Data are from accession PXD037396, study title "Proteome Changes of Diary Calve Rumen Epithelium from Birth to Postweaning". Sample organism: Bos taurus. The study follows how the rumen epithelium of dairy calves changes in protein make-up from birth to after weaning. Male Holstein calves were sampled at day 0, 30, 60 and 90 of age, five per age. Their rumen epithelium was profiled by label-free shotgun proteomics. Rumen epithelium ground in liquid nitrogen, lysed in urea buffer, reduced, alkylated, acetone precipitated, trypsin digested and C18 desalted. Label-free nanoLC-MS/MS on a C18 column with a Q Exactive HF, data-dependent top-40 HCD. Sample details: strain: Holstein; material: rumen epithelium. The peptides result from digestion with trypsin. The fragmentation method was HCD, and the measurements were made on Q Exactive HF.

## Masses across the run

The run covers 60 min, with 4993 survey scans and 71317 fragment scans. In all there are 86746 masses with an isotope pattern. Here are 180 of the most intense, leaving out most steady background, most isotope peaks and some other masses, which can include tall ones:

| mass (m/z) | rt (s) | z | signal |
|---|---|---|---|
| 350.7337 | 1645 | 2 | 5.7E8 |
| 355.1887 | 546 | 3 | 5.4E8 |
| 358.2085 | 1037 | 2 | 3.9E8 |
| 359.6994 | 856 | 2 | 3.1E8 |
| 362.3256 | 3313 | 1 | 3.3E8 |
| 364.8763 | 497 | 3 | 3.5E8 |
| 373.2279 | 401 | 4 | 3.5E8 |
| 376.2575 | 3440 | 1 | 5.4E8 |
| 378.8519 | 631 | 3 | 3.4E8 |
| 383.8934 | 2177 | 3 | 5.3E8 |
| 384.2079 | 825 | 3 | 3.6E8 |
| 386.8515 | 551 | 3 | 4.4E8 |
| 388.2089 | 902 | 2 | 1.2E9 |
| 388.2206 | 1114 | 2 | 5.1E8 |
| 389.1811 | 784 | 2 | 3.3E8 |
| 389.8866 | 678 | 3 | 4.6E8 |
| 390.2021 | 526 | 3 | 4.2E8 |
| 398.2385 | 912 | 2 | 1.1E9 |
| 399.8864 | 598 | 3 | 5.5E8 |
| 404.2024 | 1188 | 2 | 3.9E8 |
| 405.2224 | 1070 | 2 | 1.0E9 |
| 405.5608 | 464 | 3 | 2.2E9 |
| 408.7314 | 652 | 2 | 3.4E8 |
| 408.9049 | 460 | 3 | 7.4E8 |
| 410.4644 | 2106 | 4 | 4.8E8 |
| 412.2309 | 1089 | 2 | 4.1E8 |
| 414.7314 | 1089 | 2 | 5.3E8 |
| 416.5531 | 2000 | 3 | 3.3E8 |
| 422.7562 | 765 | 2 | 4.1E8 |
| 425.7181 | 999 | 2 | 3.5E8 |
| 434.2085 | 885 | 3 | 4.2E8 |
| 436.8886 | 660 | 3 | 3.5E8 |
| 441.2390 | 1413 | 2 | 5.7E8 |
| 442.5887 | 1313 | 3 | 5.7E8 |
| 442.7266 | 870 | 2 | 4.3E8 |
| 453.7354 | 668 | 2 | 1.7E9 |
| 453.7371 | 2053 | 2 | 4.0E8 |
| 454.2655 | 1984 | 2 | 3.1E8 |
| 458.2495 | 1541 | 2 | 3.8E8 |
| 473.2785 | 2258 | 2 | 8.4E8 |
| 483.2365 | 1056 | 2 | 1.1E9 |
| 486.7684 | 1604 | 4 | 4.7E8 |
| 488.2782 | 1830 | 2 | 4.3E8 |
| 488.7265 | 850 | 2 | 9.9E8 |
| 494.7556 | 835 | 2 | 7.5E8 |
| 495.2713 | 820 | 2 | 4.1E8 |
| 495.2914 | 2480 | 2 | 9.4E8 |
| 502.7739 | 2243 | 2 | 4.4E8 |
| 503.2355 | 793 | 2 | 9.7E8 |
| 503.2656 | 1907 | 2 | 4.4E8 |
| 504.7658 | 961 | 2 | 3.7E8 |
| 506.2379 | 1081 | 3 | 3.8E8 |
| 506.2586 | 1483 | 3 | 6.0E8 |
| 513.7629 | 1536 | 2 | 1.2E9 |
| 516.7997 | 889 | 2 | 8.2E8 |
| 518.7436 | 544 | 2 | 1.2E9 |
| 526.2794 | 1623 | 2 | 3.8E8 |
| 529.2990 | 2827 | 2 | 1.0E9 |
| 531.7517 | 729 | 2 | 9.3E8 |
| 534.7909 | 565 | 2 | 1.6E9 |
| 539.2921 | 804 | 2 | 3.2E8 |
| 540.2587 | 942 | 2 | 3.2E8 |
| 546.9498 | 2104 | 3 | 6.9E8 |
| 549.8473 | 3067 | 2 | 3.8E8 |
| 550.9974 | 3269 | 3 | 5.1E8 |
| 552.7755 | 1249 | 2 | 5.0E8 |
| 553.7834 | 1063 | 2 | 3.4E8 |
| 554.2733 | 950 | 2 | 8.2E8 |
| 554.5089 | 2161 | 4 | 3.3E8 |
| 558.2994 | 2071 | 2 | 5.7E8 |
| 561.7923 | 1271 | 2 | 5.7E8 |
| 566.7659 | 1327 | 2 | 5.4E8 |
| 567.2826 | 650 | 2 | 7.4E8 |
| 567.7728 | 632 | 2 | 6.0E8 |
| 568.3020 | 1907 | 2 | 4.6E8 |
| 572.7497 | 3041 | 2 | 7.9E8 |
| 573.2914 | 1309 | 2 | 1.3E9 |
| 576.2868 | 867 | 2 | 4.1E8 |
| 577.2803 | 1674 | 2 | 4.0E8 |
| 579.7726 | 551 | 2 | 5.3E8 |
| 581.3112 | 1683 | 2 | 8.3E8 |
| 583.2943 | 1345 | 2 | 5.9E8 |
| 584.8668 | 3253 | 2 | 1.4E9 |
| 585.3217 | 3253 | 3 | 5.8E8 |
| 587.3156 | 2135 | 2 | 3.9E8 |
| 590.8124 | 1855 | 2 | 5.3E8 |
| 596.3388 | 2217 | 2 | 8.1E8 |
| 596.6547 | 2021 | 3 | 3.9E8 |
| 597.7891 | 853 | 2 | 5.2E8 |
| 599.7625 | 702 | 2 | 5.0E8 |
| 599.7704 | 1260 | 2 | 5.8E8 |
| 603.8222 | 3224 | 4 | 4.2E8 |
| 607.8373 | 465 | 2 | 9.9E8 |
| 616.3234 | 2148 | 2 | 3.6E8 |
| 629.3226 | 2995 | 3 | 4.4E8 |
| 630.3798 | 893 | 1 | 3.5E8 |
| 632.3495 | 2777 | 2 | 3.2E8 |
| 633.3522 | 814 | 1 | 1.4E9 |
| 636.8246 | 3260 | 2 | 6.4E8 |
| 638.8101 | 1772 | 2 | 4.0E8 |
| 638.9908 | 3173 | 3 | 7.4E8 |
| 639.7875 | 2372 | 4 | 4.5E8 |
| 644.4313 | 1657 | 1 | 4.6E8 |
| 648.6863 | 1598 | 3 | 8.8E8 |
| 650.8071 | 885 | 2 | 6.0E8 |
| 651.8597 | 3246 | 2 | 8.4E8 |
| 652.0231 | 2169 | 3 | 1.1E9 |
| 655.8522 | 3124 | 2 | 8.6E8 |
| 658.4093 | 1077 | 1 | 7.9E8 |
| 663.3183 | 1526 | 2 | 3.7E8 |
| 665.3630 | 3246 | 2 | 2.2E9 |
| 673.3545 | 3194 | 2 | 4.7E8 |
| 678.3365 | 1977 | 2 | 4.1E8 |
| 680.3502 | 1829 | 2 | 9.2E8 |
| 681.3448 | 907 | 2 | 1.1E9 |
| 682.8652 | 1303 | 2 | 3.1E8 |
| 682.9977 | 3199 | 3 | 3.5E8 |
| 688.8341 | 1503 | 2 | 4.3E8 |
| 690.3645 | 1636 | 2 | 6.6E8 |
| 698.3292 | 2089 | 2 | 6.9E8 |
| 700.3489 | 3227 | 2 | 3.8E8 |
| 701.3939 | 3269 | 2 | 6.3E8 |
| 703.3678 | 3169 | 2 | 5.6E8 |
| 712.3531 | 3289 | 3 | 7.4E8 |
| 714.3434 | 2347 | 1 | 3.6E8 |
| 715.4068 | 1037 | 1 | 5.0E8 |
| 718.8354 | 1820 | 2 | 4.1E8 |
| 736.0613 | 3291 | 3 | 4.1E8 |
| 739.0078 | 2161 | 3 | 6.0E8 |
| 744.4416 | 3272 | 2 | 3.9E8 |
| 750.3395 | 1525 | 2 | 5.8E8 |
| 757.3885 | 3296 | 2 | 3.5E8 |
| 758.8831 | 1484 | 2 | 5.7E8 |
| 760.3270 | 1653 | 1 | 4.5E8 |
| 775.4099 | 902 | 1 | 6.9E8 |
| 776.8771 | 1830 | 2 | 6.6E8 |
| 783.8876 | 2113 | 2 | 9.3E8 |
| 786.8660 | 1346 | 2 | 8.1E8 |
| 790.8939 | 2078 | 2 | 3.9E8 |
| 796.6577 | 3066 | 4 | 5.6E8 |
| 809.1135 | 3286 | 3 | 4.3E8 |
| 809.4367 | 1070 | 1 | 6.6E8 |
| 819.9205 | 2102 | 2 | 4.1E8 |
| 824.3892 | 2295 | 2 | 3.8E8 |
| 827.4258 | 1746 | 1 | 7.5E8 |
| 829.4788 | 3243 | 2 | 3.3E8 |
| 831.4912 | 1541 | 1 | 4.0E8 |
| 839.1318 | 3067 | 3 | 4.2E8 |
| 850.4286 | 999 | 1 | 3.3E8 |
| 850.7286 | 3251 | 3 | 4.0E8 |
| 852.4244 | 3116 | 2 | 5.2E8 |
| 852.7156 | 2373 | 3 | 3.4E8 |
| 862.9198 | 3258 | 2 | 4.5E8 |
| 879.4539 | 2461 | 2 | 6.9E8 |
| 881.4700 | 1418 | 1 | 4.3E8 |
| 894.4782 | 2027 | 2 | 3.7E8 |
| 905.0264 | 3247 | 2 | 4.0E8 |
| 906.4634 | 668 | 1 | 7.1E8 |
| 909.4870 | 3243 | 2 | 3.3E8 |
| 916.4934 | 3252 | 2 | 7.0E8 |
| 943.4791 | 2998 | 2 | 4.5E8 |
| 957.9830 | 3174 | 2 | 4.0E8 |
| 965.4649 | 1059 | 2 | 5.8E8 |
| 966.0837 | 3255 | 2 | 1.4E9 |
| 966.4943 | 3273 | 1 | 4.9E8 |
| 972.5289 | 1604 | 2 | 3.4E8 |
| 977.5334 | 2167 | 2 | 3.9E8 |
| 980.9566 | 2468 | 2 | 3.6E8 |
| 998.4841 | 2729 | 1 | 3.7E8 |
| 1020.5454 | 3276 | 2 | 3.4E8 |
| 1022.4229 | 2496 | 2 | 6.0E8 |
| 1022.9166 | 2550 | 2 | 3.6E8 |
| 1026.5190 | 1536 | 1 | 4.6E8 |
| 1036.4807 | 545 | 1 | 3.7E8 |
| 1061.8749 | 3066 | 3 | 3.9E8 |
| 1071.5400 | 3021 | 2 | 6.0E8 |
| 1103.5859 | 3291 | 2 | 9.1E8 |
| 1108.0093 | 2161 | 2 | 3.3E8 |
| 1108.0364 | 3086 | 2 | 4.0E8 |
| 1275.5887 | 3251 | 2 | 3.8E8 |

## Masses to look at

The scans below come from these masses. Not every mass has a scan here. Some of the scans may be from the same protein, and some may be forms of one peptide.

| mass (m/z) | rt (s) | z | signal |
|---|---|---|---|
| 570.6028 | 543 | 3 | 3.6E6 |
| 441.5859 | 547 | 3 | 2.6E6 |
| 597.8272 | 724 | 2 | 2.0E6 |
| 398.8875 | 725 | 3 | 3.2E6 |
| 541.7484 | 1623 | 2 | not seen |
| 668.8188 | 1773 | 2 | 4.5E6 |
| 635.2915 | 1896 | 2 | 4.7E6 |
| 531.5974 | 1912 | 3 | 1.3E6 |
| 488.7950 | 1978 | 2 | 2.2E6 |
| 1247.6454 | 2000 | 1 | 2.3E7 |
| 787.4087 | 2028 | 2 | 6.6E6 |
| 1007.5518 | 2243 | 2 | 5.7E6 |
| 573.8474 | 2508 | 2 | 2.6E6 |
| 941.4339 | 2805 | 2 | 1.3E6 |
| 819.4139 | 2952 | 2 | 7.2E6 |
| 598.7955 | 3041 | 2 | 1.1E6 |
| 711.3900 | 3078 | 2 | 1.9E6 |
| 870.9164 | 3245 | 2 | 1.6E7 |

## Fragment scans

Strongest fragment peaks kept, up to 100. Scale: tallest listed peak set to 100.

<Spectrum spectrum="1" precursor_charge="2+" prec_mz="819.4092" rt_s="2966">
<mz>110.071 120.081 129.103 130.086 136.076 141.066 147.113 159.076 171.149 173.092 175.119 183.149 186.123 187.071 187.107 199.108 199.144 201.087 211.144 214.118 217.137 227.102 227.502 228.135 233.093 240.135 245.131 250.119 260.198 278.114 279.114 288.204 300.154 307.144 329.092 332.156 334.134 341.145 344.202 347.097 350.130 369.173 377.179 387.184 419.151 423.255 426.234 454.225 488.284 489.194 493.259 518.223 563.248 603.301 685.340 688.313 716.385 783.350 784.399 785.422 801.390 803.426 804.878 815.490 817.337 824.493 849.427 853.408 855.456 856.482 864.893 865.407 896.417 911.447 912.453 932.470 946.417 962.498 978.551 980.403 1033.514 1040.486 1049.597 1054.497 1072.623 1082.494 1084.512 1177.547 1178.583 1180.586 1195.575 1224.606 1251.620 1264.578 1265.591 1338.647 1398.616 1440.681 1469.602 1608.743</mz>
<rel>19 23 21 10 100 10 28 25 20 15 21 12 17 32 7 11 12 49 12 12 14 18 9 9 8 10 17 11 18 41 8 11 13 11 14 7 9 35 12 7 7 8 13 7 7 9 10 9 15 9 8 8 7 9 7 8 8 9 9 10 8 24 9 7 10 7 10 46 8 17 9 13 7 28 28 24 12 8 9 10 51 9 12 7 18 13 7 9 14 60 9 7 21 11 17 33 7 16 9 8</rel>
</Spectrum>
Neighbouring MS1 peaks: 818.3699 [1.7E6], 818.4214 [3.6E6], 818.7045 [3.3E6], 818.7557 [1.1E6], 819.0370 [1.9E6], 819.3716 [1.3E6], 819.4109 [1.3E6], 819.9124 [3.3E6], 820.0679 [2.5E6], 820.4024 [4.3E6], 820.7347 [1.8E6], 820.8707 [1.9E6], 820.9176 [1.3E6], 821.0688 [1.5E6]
Assignments: 175.119 is y1, 288.204 is y2, 488.284 is y4, 603.301 is y5, 716.385 is y6, 803.426 is y7, 932.470 is y8, 1033.514 is y9, 1180.586 is y10, 1251.620 is y11, 1338.647 is y12, 201.087 is b2, 300.154 is b3, 387.184 is b4, 785.422 is y7-H2O, 369.173 is b4-H2O, 173.092 is a2, 120.081 is immonium F
Best match: AEVSAFTESIDAELR
Probability correct: 0.99
Runners-up: none found
Protein: Periplakin (PPL, F1N2K8)
Probable co-eluting peptide: GEYNVYSTFQSHEPEFDYLK, 3+, precursor 818.37. Ions: 147.113 is y1, 187.071 is b2, 260.198 is y2, 563.248 is b5, 911.447 is y7, 1040.486 is y8, 1177.547 is y9, 1264.578 is y10

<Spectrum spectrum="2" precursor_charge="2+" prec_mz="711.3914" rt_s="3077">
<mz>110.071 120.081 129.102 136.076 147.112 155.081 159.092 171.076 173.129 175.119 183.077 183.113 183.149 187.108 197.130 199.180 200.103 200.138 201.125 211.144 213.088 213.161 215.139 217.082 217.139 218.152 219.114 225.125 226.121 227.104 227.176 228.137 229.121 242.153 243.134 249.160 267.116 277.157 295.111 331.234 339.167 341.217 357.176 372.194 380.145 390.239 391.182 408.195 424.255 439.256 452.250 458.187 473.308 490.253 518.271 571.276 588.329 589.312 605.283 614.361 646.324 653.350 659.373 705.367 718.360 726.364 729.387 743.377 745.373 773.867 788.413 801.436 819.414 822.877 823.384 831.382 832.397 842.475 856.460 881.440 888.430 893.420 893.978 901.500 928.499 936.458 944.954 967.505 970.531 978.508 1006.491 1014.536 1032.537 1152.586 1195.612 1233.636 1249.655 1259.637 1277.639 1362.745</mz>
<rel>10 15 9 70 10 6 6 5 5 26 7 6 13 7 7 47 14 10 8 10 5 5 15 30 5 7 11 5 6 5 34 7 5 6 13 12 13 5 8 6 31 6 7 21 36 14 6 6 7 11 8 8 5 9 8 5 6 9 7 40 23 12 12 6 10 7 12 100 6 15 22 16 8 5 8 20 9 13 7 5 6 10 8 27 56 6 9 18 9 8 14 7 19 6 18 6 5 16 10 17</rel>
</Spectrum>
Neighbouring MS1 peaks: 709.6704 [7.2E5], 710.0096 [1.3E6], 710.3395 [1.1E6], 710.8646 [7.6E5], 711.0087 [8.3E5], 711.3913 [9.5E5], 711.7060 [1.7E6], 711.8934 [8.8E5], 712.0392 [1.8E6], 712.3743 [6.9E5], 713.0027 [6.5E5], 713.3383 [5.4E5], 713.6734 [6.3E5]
Assignments: 147.112 is y1, 218.152 is y2, 331.234 is y3, 473.308 is y5, 588.329 is y6, 659.373 is y7, 788.413 is y8, 901.500 is y9, 1032.537 is y10, 1195.612 is y11, 227.176 is b2, 390.239 is b3, 129.102 is y1-H2O, 200.138 is y2-H2O, 201.125 is y2-NH3, 1014.536 is y10-H2O, 199.180 is a2, 408.195 is LYM internal, 136.076 is immonium Y
Best match: LLYMLEADAAIAK
Probability correct: 0.99
Runners-up: none found
Protein: Periplakin (PPL, F1N2K8)

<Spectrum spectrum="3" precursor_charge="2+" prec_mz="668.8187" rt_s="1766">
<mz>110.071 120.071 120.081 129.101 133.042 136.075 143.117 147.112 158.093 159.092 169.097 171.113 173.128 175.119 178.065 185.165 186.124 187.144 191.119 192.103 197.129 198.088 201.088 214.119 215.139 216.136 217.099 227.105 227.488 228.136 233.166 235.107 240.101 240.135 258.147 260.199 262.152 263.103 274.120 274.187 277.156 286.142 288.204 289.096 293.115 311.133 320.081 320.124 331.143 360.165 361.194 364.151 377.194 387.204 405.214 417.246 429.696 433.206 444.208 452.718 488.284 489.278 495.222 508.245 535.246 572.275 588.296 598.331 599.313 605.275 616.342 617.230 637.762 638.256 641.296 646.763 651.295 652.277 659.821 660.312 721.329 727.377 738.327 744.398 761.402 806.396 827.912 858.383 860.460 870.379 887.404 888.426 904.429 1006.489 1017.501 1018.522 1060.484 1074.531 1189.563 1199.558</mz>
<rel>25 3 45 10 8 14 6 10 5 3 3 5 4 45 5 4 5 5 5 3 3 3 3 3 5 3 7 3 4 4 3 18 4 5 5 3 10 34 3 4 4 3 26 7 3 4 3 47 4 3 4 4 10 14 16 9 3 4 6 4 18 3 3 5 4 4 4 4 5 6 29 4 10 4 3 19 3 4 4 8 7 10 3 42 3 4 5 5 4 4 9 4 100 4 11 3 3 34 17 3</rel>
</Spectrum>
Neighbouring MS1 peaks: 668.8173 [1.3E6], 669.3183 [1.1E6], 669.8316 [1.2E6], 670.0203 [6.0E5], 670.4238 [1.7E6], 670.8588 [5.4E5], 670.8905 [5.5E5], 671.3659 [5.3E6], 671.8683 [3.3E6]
Assignments: 175.119 is y1, 288.204 is y2, 417.246 is y3, 488.284 is y4, 616.342 is y5, 744.398 is y6, 904.429 is y7, 452.718 is y7 2+, 1074.531 is y9, 1189.563 is y10, 263.103 is b2, 320.124 is b3, 433.206 is b4, 158.093 is y1-NH3, 598.331 is y5-H2O, 599.313 is y5-NH3, 727.377 is y6-NH3, 887.404 is y7-NH3, 444.208 is y7-NH3 2+, 235.107 is a2, 405.214 is a4, 660.312 is prec-NH3 2+, 143.117 is GL-CO internal, 171.113 is GL internal, 201.088 is AE internal, 274.120 is LC(cam) internal, 286.142 is DGL internal, 289.096 is C(cam)Q internal, 331.143 is GLC(cam) internal, 120.081 is immonium F, 133.042 is immonium C(cam)
Best match: FDGLC(cam)QQAELR
Probability correct: 0.99
Runners-up: none found
Protein: Periplakin (PPL, F1N2K8)

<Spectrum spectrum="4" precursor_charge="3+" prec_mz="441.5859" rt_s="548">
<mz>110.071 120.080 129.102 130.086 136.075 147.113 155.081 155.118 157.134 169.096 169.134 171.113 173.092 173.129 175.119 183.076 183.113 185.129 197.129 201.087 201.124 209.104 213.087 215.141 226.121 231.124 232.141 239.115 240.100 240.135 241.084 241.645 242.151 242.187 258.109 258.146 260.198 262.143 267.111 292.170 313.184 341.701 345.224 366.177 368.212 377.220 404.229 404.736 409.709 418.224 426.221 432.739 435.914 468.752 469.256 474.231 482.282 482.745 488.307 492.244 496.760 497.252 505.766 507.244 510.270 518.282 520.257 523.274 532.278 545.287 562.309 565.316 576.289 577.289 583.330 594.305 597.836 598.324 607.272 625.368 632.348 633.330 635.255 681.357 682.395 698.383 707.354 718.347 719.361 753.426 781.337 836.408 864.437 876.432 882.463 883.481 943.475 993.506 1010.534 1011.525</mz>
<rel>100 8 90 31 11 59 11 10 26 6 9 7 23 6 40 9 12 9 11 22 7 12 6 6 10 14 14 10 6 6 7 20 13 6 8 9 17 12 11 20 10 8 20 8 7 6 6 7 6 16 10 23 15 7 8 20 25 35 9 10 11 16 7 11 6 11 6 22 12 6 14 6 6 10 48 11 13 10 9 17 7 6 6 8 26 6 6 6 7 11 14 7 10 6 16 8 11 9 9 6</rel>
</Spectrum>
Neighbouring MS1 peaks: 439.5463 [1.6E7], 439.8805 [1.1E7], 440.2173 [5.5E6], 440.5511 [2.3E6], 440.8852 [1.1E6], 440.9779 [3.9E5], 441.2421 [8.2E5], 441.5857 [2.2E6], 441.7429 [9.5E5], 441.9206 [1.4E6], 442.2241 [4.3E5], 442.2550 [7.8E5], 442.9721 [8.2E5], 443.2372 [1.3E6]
Assignments: 147.113 is y1, 260.198 is y2, 488.307 is y4, 625.368 is y5, 313.184 is y5 2+, 753.426 is y6, 377.220 is y6 2+, 882.463 is y7, 1010.534 is y8, 505.766 is y8 2+, 562.309 is y9 2+, 597.836 is y10 2+, 698.383 is b6, 418.224 is b7 2+, 482.745 is b8 2+, 532.278 is b9 2+, 129.102 is y1-H2O, 130.086 is y1-NH3, 242.187 is y2-H2O, 368.212 is y6-H2O 2+, 432.739 is y7-H2O 2+, 993.506 is y8-NH3, 496.760 is y8-H2O 2+, 497.252 is y8-NH3 2+, 183.113 is b2-NH3, 681.357 is b6-NH3, 409.709 is b7-NH3 2+, 474.231 is b8-NH3 2+, 523.274 is b9-H2O 2+, 435.914 is prec-NH3 3+, 366.177 is HEV internal, 110.071 is immonium H
Best match: KALQEQHEVLK
Probability correct: 0.99
Runners-up: none found
Protein: Periplakin (PPL, F1N2K8)
Probable co-eluting peptide: EAVTHIGR, 2+, precursor 441.74. Ions: 175.119 is y1, 201.087 is b2, 232.141 is y2, 345.224 is y3, 482.282 is y4, 583.330 is y5, 682.395 is y6

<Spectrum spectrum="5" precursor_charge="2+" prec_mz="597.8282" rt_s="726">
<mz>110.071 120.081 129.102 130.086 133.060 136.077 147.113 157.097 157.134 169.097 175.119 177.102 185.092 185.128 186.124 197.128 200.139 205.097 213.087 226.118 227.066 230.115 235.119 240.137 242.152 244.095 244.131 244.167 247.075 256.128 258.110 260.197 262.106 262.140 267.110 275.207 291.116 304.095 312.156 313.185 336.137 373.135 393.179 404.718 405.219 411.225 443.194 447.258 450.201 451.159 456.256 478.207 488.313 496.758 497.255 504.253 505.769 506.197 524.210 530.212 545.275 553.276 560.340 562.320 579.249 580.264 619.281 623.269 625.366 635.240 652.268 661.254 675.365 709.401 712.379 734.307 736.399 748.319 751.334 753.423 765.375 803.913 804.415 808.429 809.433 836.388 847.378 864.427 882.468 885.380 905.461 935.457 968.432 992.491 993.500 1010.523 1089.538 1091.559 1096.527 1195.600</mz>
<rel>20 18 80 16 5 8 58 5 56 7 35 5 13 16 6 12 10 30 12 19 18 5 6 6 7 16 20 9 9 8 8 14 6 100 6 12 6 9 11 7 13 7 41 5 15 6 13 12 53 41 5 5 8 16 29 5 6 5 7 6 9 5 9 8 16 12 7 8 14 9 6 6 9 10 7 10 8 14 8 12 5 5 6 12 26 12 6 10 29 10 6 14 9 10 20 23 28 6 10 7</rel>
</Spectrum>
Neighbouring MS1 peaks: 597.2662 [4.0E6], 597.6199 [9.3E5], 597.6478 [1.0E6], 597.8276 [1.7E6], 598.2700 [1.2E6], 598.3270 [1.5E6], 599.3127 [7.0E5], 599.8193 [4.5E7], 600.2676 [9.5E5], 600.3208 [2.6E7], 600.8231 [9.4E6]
Compared with scan 4, the neutral mass is about 128.09 Da lighter. The peaks in common include that scan's y1, y2, y4, y5, y6, y7, y8 and y8 2+.
Assignments: 147.113 is y1, 260.197 is y2, 488.313 is y4, 625.366 is y5, 753.423 is y6, 882.468 is y7, 1010.523 is y8, 505.769 is y8 2+, 185.128 is b2, 313.185 is b3, 836.388 is b7, 935.457 is b8, 129.102 is y1-H2O, 130.086 is y1-NH3, 736.399 is y6-NH3, 993.500 is y8-NH3, 496.758 is y8-H2O 2+, 497.255 is y8-NH3 2+, 157.134 is a2, 524.210 is EQHE internal, 110.071 is immonium H
Best match: ALQEQHEVLK
Probability correct: 0.99
Runners-up: none found
Protein: Periplakin (PPL, F1N2K8)

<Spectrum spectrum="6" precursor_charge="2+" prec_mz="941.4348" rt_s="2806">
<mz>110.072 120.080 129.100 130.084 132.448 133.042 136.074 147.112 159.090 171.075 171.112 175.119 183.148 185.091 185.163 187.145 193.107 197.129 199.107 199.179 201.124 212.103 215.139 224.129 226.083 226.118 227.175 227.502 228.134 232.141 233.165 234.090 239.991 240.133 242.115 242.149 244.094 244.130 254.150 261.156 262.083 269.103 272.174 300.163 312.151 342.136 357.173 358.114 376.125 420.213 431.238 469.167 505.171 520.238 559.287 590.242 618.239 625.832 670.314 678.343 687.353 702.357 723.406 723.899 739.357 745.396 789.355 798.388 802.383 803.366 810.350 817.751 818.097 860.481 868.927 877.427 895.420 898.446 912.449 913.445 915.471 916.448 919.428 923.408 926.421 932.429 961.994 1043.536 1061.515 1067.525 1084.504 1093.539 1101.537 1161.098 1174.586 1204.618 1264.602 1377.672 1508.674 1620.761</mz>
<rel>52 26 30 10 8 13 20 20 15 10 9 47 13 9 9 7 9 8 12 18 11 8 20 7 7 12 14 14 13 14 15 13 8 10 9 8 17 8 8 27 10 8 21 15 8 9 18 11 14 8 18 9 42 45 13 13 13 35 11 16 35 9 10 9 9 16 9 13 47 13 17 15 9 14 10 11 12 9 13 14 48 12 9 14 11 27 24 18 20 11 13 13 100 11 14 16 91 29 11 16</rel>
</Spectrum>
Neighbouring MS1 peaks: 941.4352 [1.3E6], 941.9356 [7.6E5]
Assignments: 175.119 is y1, 232.141 is y2, 431.238 is y4, 559.287 is y5, 687.353 is y6, 802.383 is y7, 915.471 is y8, 1101.537 is y9, 1264.602 is y10, 1377.672 is y11, 1620.761 is y13, 262.083 is b2, 376.125 is b3, 505.171 is b4, 670.314 is y6-NH3, 898.446 is y8-NH3, 1084.504 is y9-NH3, 358.114 is b3-H2O, 133.042 is a1, 234.090 is a2, 932.429 is prec-H2O 2+, 357.173 is NEL internal, 520.238 is NELY internal, 136.074 is immonium Y, 159.090 is immonium W
Best match: C(cam)TNELYWLDQQAQGR
Probability correct: 0.99
Runners-up: none found
Protein: Periplakin (PPL, F1N2K8)

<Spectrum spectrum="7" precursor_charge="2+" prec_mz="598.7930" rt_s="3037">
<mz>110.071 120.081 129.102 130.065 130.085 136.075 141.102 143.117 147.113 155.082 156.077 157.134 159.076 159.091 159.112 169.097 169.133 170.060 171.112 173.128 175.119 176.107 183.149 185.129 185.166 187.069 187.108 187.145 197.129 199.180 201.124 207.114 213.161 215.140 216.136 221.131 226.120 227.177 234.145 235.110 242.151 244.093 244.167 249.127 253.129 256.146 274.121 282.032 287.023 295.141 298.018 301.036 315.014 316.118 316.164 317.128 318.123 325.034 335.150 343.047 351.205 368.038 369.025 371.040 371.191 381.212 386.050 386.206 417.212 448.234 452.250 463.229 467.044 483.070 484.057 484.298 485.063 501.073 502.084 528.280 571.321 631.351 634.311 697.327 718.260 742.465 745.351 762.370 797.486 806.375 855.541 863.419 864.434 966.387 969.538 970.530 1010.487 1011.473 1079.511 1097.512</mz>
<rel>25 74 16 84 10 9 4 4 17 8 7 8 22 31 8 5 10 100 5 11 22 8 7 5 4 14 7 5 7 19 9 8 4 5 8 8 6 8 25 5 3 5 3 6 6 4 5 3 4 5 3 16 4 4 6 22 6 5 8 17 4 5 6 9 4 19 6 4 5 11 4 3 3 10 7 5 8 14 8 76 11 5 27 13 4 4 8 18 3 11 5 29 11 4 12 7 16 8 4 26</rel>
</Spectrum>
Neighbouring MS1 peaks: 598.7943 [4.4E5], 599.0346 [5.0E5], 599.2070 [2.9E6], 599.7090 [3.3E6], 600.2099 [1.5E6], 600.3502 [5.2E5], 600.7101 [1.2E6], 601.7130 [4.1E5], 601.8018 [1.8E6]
Assignments: 175.119 is y1, 335.150 is y2, 448.234 is y3, 634.311 is y4, 762.370 is y5, 863.419 is y6, 1010.487 is y7, 1097.512 is y8, 187.108 is b2, 318.123 is y2-NH3, 745.351 is y5-NH3, 1079.511 is y8-H2O, 169.097 is b2-H2O, 316.164 is b3-H2O, 417.212 is b4-H2O, 159.112 is a2, 120.081 is immonium F, 159.091 is immonium W
Best match: VSFTQWLC(cam)R
Probability correct: 0.90
Runners-up: none found
Protein: Sulfhydryl oxidase (GFER, E1BF52)

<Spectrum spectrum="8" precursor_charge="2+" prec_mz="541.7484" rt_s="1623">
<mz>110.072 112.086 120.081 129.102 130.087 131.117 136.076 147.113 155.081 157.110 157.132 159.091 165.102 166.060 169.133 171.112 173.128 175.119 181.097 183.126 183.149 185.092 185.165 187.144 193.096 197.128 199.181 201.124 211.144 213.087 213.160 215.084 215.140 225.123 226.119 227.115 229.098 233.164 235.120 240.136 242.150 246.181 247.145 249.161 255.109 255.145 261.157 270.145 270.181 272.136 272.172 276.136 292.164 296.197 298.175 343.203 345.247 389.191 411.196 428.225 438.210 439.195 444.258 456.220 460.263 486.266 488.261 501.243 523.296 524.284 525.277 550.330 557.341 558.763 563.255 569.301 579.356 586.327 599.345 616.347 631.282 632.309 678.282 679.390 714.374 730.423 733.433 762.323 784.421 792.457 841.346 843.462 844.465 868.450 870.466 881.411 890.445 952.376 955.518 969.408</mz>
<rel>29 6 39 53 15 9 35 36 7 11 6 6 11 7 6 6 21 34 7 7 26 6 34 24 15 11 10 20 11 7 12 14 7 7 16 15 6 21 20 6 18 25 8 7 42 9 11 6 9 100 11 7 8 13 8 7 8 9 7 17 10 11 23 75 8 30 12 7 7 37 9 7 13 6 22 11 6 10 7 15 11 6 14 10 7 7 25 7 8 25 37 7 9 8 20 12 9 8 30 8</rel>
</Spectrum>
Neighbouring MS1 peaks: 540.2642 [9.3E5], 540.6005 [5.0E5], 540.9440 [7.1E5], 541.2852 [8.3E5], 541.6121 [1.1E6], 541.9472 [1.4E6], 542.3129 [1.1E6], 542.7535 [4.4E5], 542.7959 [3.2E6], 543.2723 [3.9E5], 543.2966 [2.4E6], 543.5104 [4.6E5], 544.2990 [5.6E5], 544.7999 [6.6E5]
Assignments: 175.119 is y1, 563.255 is y4, 678.282 is y5, 841.346 is y6, 969.408 is y7, 242.150 is b2, 157.110 is y1-H2O, 272.136 is y2-H2O, 952.376 is y7-NH3, 225.123 is b2-NH3, 112.086 is immonium R-NH3, 136.076 is immonium Y, 159.091 is immonium W
Best match: IQYDWSDR
Probability correct: 0.99
Runners-up: none found
Protein: Periplakin (PPL, F1N2K8)

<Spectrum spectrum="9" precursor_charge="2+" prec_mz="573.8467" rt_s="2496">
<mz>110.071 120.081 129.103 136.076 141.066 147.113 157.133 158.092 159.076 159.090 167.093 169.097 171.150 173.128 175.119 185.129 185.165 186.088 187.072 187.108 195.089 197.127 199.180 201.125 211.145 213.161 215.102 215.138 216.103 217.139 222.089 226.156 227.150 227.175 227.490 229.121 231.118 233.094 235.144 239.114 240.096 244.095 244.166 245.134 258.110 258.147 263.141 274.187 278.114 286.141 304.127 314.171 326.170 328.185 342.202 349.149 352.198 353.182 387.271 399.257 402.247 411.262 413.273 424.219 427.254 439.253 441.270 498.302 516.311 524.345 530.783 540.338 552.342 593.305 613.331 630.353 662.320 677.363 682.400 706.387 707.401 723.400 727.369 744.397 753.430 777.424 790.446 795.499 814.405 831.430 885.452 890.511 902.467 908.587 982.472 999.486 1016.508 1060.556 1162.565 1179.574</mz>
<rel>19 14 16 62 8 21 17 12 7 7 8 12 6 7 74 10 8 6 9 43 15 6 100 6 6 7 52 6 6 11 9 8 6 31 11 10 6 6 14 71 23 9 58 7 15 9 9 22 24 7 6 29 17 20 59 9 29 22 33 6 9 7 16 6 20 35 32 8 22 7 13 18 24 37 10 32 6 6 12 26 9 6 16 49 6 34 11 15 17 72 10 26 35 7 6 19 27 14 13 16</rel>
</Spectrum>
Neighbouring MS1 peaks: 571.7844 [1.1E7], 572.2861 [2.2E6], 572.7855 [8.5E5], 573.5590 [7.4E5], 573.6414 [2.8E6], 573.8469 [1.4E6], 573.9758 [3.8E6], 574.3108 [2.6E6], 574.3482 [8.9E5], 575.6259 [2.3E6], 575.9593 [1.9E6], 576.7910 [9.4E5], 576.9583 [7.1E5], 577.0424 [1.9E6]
Assignments: 147.113 is y1, 244.166 is y2, 795.499 is y7, 908.587 is y8, 239.114 is b2, 352.198 is b3, 677.363 is b6, 790.446 is b7, 129.103 is y1-H2O, 226.156 is y2-H2O, 110.071 is immonium H
Best match: THLPIDLIPK
Probability correct: 0.90
Runners-up: none found
Protein: Sulfotransferase 1B1 (SULT1B1, Q3T0Y3)
Probable co-eluting peptide: EQLAIAEFAR, 2+, precursor 574.31. Ions: 175.119 is y1, 258.110 is b2, 593.305 is y5, 706.387 is y6, 777.424 is y7, 890.511 is y8, 902.467 is b8

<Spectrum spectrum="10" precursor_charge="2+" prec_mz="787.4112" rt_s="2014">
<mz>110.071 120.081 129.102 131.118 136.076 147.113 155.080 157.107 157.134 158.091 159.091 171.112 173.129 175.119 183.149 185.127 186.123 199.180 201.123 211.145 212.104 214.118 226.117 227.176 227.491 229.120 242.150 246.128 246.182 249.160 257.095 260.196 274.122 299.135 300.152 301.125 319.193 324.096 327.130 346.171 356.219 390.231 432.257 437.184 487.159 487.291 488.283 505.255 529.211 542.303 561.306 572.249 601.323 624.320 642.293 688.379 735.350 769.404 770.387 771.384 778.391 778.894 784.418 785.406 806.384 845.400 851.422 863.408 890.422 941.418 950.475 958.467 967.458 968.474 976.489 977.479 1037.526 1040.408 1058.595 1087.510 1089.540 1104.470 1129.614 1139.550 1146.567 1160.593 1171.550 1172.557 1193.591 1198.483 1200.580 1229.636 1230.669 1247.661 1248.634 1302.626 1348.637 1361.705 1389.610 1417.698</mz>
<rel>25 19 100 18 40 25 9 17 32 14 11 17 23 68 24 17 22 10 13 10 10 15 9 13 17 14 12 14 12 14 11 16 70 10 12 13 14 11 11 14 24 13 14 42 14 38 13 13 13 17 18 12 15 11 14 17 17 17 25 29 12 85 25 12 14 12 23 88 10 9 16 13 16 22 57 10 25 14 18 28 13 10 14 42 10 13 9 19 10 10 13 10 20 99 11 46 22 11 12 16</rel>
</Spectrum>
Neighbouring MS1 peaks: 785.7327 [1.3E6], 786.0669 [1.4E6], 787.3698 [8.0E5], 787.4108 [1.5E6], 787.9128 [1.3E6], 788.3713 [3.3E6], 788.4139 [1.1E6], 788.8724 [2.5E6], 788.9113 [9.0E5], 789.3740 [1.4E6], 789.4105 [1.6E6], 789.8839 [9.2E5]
Assignments: 175.119 is y1, 487.291 is y4, 976.489 is y9, 1160.593 is y11, 1417.698 is y13, 958.467 is b9, 1087.510 is b10, 1200.580 is b11, 157.107 is y1-H2O, 158.091 is y1-NH3, 778.391 is prec-H2O 2+, 778.894 is prec-NH3 2+
Best match: RQELAAMASELQAR
Probability correct: 0.90
Runners-up: none found
Protein: Periplakin (PPL, F1N2K8)

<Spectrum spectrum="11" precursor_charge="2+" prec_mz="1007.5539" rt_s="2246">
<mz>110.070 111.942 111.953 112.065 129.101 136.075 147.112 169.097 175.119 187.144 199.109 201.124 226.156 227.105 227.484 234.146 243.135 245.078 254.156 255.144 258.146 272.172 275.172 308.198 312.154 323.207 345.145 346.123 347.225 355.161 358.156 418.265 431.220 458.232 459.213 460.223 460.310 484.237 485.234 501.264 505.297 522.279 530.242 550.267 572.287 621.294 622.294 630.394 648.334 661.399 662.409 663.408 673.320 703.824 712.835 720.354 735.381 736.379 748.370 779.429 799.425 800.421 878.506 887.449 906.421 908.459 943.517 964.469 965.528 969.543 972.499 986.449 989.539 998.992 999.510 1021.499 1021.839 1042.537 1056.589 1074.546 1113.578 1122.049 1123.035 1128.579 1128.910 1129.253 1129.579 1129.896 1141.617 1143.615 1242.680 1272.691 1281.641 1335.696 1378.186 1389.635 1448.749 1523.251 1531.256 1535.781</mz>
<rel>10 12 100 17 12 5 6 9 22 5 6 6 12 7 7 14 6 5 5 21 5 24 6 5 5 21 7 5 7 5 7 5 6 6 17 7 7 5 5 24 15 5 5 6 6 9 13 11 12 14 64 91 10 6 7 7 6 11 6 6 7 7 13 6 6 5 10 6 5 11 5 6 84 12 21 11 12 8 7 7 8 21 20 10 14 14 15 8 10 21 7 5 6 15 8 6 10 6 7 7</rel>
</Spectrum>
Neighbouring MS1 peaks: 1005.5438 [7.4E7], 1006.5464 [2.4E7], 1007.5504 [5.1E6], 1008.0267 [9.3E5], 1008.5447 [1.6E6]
Assignments: 147.112 is y1, 1143.615 is y10, 1272.691 is y11, 999.510 is b8, 1113.578 is b9, 129.101 is y1-H2O, 258.146 is y2-H2O, 648.334 is b11-NH3 2+
Best match: KIWALEEENAKVVVQEK picked at isotope +1
Probability correct: 0.40
Runners-up: none of these (0.60)
Protein: Periplakin (PPL, F1N2K8), if the peptide is right

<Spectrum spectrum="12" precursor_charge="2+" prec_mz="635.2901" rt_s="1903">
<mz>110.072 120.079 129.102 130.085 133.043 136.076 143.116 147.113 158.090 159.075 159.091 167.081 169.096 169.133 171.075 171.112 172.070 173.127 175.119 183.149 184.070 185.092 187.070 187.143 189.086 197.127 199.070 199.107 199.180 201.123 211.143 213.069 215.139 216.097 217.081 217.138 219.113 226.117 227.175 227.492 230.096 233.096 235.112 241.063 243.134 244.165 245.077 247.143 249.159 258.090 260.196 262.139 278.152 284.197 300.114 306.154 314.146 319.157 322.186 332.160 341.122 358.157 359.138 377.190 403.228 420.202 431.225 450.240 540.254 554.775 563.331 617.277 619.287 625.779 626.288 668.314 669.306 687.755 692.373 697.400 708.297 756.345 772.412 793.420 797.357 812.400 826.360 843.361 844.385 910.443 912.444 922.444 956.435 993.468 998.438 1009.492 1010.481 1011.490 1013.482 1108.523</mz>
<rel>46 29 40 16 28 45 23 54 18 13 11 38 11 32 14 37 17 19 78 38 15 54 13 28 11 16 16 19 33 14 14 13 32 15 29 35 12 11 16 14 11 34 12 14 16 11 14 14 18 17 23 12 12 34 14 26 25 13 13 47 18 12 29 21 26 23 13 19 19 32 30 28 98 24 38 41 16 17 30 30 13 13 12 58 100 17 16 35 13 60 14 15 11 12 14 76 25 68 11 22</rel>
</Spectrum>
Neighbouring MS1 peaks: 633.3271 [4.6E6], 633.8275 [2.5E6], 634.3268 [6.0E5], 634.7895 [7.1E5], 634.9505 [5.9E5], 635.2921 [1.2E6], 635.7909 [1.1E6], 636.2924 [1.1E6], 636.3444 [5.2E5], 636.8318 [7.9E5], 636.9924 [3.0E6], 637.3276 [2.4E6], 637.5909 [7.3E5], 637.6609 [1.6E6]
Assignments: 175.119 is y1, 322.186 is y2, 450.240 is y3, 563.331 is y4, 692.373 is y5, 793.420 is y6, 1009.492 is y8, 158.090 is y1-NH3, 233.096 is a2, 626.288 is prec-H2O 2+, 120.079 is immonium F
Best match: EMSETELQFR
Probability correct: 0.98
Runners-up: none found
Protein: Sulfotransferase 1B1 (SULT1B1, Q3T0Y3)
Probable co-eluting peptide: C(cam)PTLEQYAMR, 2+, precursor 634.79. Ions: 258.090 is b2, 359.138 is b3, 668.314 is y5, 797.357 is y6, 910.443 is y7, 1011.490 is y8

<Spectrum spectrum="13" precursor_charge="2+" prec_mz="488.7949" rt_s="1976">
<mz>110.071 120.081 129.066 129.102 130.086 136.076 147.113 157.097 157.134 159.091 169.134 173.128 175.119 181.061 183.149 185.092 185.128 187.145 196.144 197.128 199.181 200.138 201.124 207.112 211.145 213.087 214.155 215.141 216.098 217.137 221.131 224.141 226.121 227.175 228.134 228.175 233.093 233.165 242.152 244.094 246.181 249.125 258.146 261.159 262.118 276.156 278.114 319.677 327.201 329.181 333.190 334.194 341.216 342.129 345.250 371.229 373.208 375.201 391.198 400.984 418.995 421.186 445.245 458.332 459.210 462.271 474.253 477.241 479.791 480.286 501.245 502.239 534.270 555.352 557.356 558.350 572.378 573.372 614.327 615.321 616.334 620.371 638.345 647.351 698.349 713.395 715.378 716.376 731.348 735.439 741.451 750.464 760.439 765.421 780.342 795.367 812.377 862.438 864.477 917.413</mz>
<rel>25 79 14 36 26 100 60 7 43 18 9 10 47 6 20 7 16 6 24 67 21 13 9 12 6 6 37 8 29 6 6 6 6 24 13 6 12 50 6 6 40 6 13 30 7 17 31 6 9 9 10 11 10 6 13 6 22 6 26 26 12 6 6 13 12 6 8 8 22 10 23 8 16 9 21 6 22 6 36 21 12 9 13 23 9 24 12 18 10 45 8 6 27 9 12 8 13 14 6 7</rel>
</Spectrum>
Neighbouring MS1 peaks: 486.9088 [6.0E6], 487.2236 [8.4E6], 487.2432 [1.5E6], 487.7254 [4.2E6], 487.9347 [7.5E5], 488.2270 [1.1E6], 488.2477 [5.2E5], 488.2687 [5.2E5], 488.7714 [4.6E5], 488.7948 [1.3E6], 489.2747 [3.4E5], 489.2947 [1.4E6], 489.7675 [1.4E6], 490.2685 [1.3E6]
Assignments: 147.113 is y1, 246.181 is y2, 345.250 is y3, 458.332 is y4, 572.378 is y5, 735.439 is y6, 242.152 is b2, 129.102 is y1-H2O, 130.086 is y1-NH3, 555.352 is y5-NH3, 224.141 is b2-H2O, 501.245 is b4-H2O, 614.327 is b5-H2O, 713.395 is b6-H2O, 214.155 is a2, 479.791 is prec-H2O 2+, 480.286 is prec-NH3 2+, 327.201 is NLV internal, 391.198 is IYN internal, 136.076 is immonium Y
Best match: QIYNLVVK
Probability correct: 0.99
Runners-up: none found
Protein: Periplakin (PPL, F1N2K8)

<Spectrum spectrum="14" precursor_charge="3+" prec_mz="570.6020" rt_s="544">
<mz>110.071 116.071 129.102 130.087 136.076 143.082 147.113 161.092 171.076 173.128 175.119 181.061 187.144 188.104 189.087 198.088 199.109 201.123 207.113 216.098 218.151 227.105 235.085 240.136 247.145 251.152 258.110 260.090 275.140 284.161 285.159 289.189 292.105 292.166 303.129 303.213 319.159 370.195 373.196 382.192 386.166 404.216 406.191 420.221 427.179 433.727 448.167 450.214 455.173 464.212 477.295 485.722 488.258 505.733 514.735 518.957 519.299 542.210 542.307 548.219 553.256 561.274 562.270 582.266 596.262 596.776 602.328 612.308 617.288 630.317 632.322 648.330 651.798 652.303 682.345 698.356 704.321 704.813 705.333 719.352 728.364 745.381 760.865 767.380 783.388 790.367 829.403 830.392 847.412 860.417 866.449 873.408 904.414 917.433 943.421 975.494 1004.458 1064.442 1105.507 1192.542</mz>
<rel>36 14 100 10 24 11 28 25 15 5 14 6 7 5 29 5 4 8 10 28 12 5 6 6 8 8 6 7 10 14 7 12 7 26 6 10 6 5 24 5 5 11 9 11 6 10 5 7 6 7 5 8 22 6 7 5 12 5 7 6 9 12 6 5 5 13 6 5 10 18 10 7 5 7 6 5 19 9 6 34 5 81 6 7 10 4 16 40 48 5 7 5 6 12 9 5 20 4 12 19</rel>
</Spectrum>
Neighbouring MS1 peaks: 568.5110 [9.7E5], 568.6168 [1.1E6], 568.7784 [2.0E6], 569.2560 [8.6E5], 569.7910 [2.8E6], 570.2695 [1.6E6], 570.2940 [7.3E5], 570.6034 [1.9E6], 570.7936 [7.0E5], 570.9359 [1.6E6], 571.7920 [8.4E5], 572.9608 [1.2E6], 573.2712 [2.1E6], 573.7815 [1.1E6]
Assignments: 147.113 is y1, 319.159 is y3, 406.191 is y4, 682.345 is y6, 783.388 is y7, 943.421 is y8, 630.317 is b6, 767.380 is b7, 464.212 is b8 2+, 514.735 is b9 2+, 596.262 is b10 2+, 129.102 is y1-H2O, 130.087 is y1-NH3, 582.266 is y10-H2O 2+, 612.308 is b6-H2O, 505.733 is b9-H2O 2+, 602.328 is a6, 110.071 is immonium H, 136.076 is immonium Y
Best match: RPSTSTHC(cam)TYISGDK
Probability correct: 0.98
Runners-up: none found
Protein: C4b-binding protein alpha chain (C4BPA, Q28065)
Probable co-eluting peptide: STISQSTSGDPETDRK, 3+, precursor 570.27. Ions: 189.087 is b2, 303.213 is y2, 648.330 is y5, 745.381 is y6, 860.417 is y7, 917.433 is y8, 1004.458 is y9, 1105.507 is y10, 1192.542 is y11

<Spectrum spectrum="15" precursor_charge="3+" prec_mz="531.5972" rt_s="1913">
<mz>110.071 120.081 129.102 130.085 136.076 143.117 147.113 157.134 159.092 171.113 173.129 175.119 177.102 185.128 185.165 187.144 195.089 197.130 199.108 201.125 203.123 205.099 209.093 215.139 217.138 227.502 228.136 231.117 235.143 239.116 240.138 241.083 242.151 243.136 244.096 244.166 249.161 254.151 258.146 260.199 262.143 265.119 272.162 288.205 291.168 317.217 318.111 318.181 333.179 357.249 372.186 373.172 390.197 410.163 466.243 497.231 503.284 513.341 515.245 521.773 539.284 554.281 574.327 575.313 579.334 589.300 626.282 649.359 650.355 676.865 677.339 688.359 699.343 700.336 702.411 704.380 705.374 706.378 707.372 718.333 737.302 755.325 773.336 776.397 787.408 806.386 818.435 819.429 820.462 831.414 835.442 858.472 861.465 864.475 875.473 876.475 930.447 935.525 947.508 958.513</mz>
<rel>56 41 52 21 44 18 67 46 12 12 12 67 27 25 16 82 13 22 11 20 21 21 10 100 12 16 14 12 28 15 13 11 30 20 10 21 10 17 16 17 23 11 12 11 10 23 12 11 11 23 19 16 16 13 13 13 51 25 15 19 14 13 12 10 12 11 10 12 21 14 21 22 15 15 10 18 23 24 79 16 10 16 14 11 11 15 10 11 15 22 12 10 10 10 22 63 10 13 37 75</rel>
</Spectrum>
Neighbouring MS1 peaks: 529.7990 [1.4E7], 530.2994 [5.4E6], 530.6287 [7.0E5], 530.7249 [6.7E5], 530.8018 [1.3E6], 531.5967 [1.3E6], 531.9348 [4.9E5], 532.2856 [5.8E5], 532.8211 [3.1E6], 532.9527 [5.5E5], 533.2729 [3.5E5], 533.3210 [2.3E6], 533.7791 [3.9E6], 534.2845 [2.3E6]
Assignments: 147.113 is y1, 262.143 is y2, 390.197 is y3, 503.284 is y4, 650.355 is y5, 707.372 is y6, 820.462 is y7, 258.146 is b2, 515.245 is b4, 773.336 is b6, 129.102 is y1-H2O, 130.085 is y1-NH3, 372.186 is y3-H2O, 373.172 is y3-NH3, 243.136 is y4-H2O 2+, 466.243 is y8-H2O 2+, 240.138 is b2-H2O, 497.231 is b4-H2O, 626.282 is b5-H2O, 755.325 is b6-H2O, 318.181 is LGF internal, 120.081 is immonium F
Best match: EKQEEELGFLQDK
Probability correct: 0.99
Runners-up: none found
Protein: Periplakin (PPL, F1N2K8)

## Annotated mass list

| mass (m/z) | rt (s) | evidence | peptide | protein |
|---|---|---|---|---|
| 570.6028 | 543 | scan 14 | RPSTSTHC(cam)TYISGDK | C4BPA |
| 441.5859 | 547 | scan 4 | KALQEQHEVLK | PPL |
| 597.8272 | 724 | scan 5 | ALQEQHEVLK | PPL |
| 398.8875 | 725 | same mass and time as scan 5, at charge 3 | ALQEQHEVLK | PPL |
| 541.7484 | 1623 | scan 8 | IQYDWSDR | PPL |
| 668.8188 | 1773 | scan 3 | FDGLC(cam)QQAELR | PPL |
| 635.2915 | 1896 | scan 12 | EMSETELQFR | SULT1B1 |
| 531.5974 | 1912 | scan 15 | EKQEEELGFLQDK | PPL |
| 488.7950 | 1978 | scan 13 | QIYNLVVK | PPL |
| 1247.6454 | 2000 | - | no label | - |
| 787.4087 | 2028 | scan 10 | RQELAAMASELQAR | PPL |
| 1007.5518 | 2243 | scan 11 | KIWALEEENAKVVVQEK picked at isotope +1 (only a guess) | PPL, if the peptide is right |
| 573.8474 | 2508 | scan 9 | THLPIDLIPK | SULT1B1 |
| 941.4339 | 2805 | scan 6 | C(cam)TNELYWLDQQAQGR | PPL |
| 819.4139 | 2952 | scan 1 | AEVSAFTESIDAELR | PPL |
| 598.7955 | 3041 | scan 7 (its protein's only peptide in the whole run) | VSFTQWLC(cam)R | GFER (rests on one peptide) |
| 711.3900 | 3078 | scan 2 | LLYMLEADAAIAK | PPL |
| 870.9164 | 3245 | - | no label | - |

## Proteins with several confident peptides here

- Scans 1, 2, 3, 4, 5, 6, 8, 10, 13 and 15: 10 peptides of Periplakin (PPL, F1N2K8). These scans cover residues 196-208, 238-245, 333-355, 593-603, 764-777, 823-833, 1197-1209 and 1478-1492 of its 1871 residues. Scan 11 may belong here too.
- Scans 9 and 12: 2 peptides of Sulfotransferase 1B1 (SULT1B1, Q3T0Y3). These scans cover residues 108-117 and 284-293 of its 296 residues.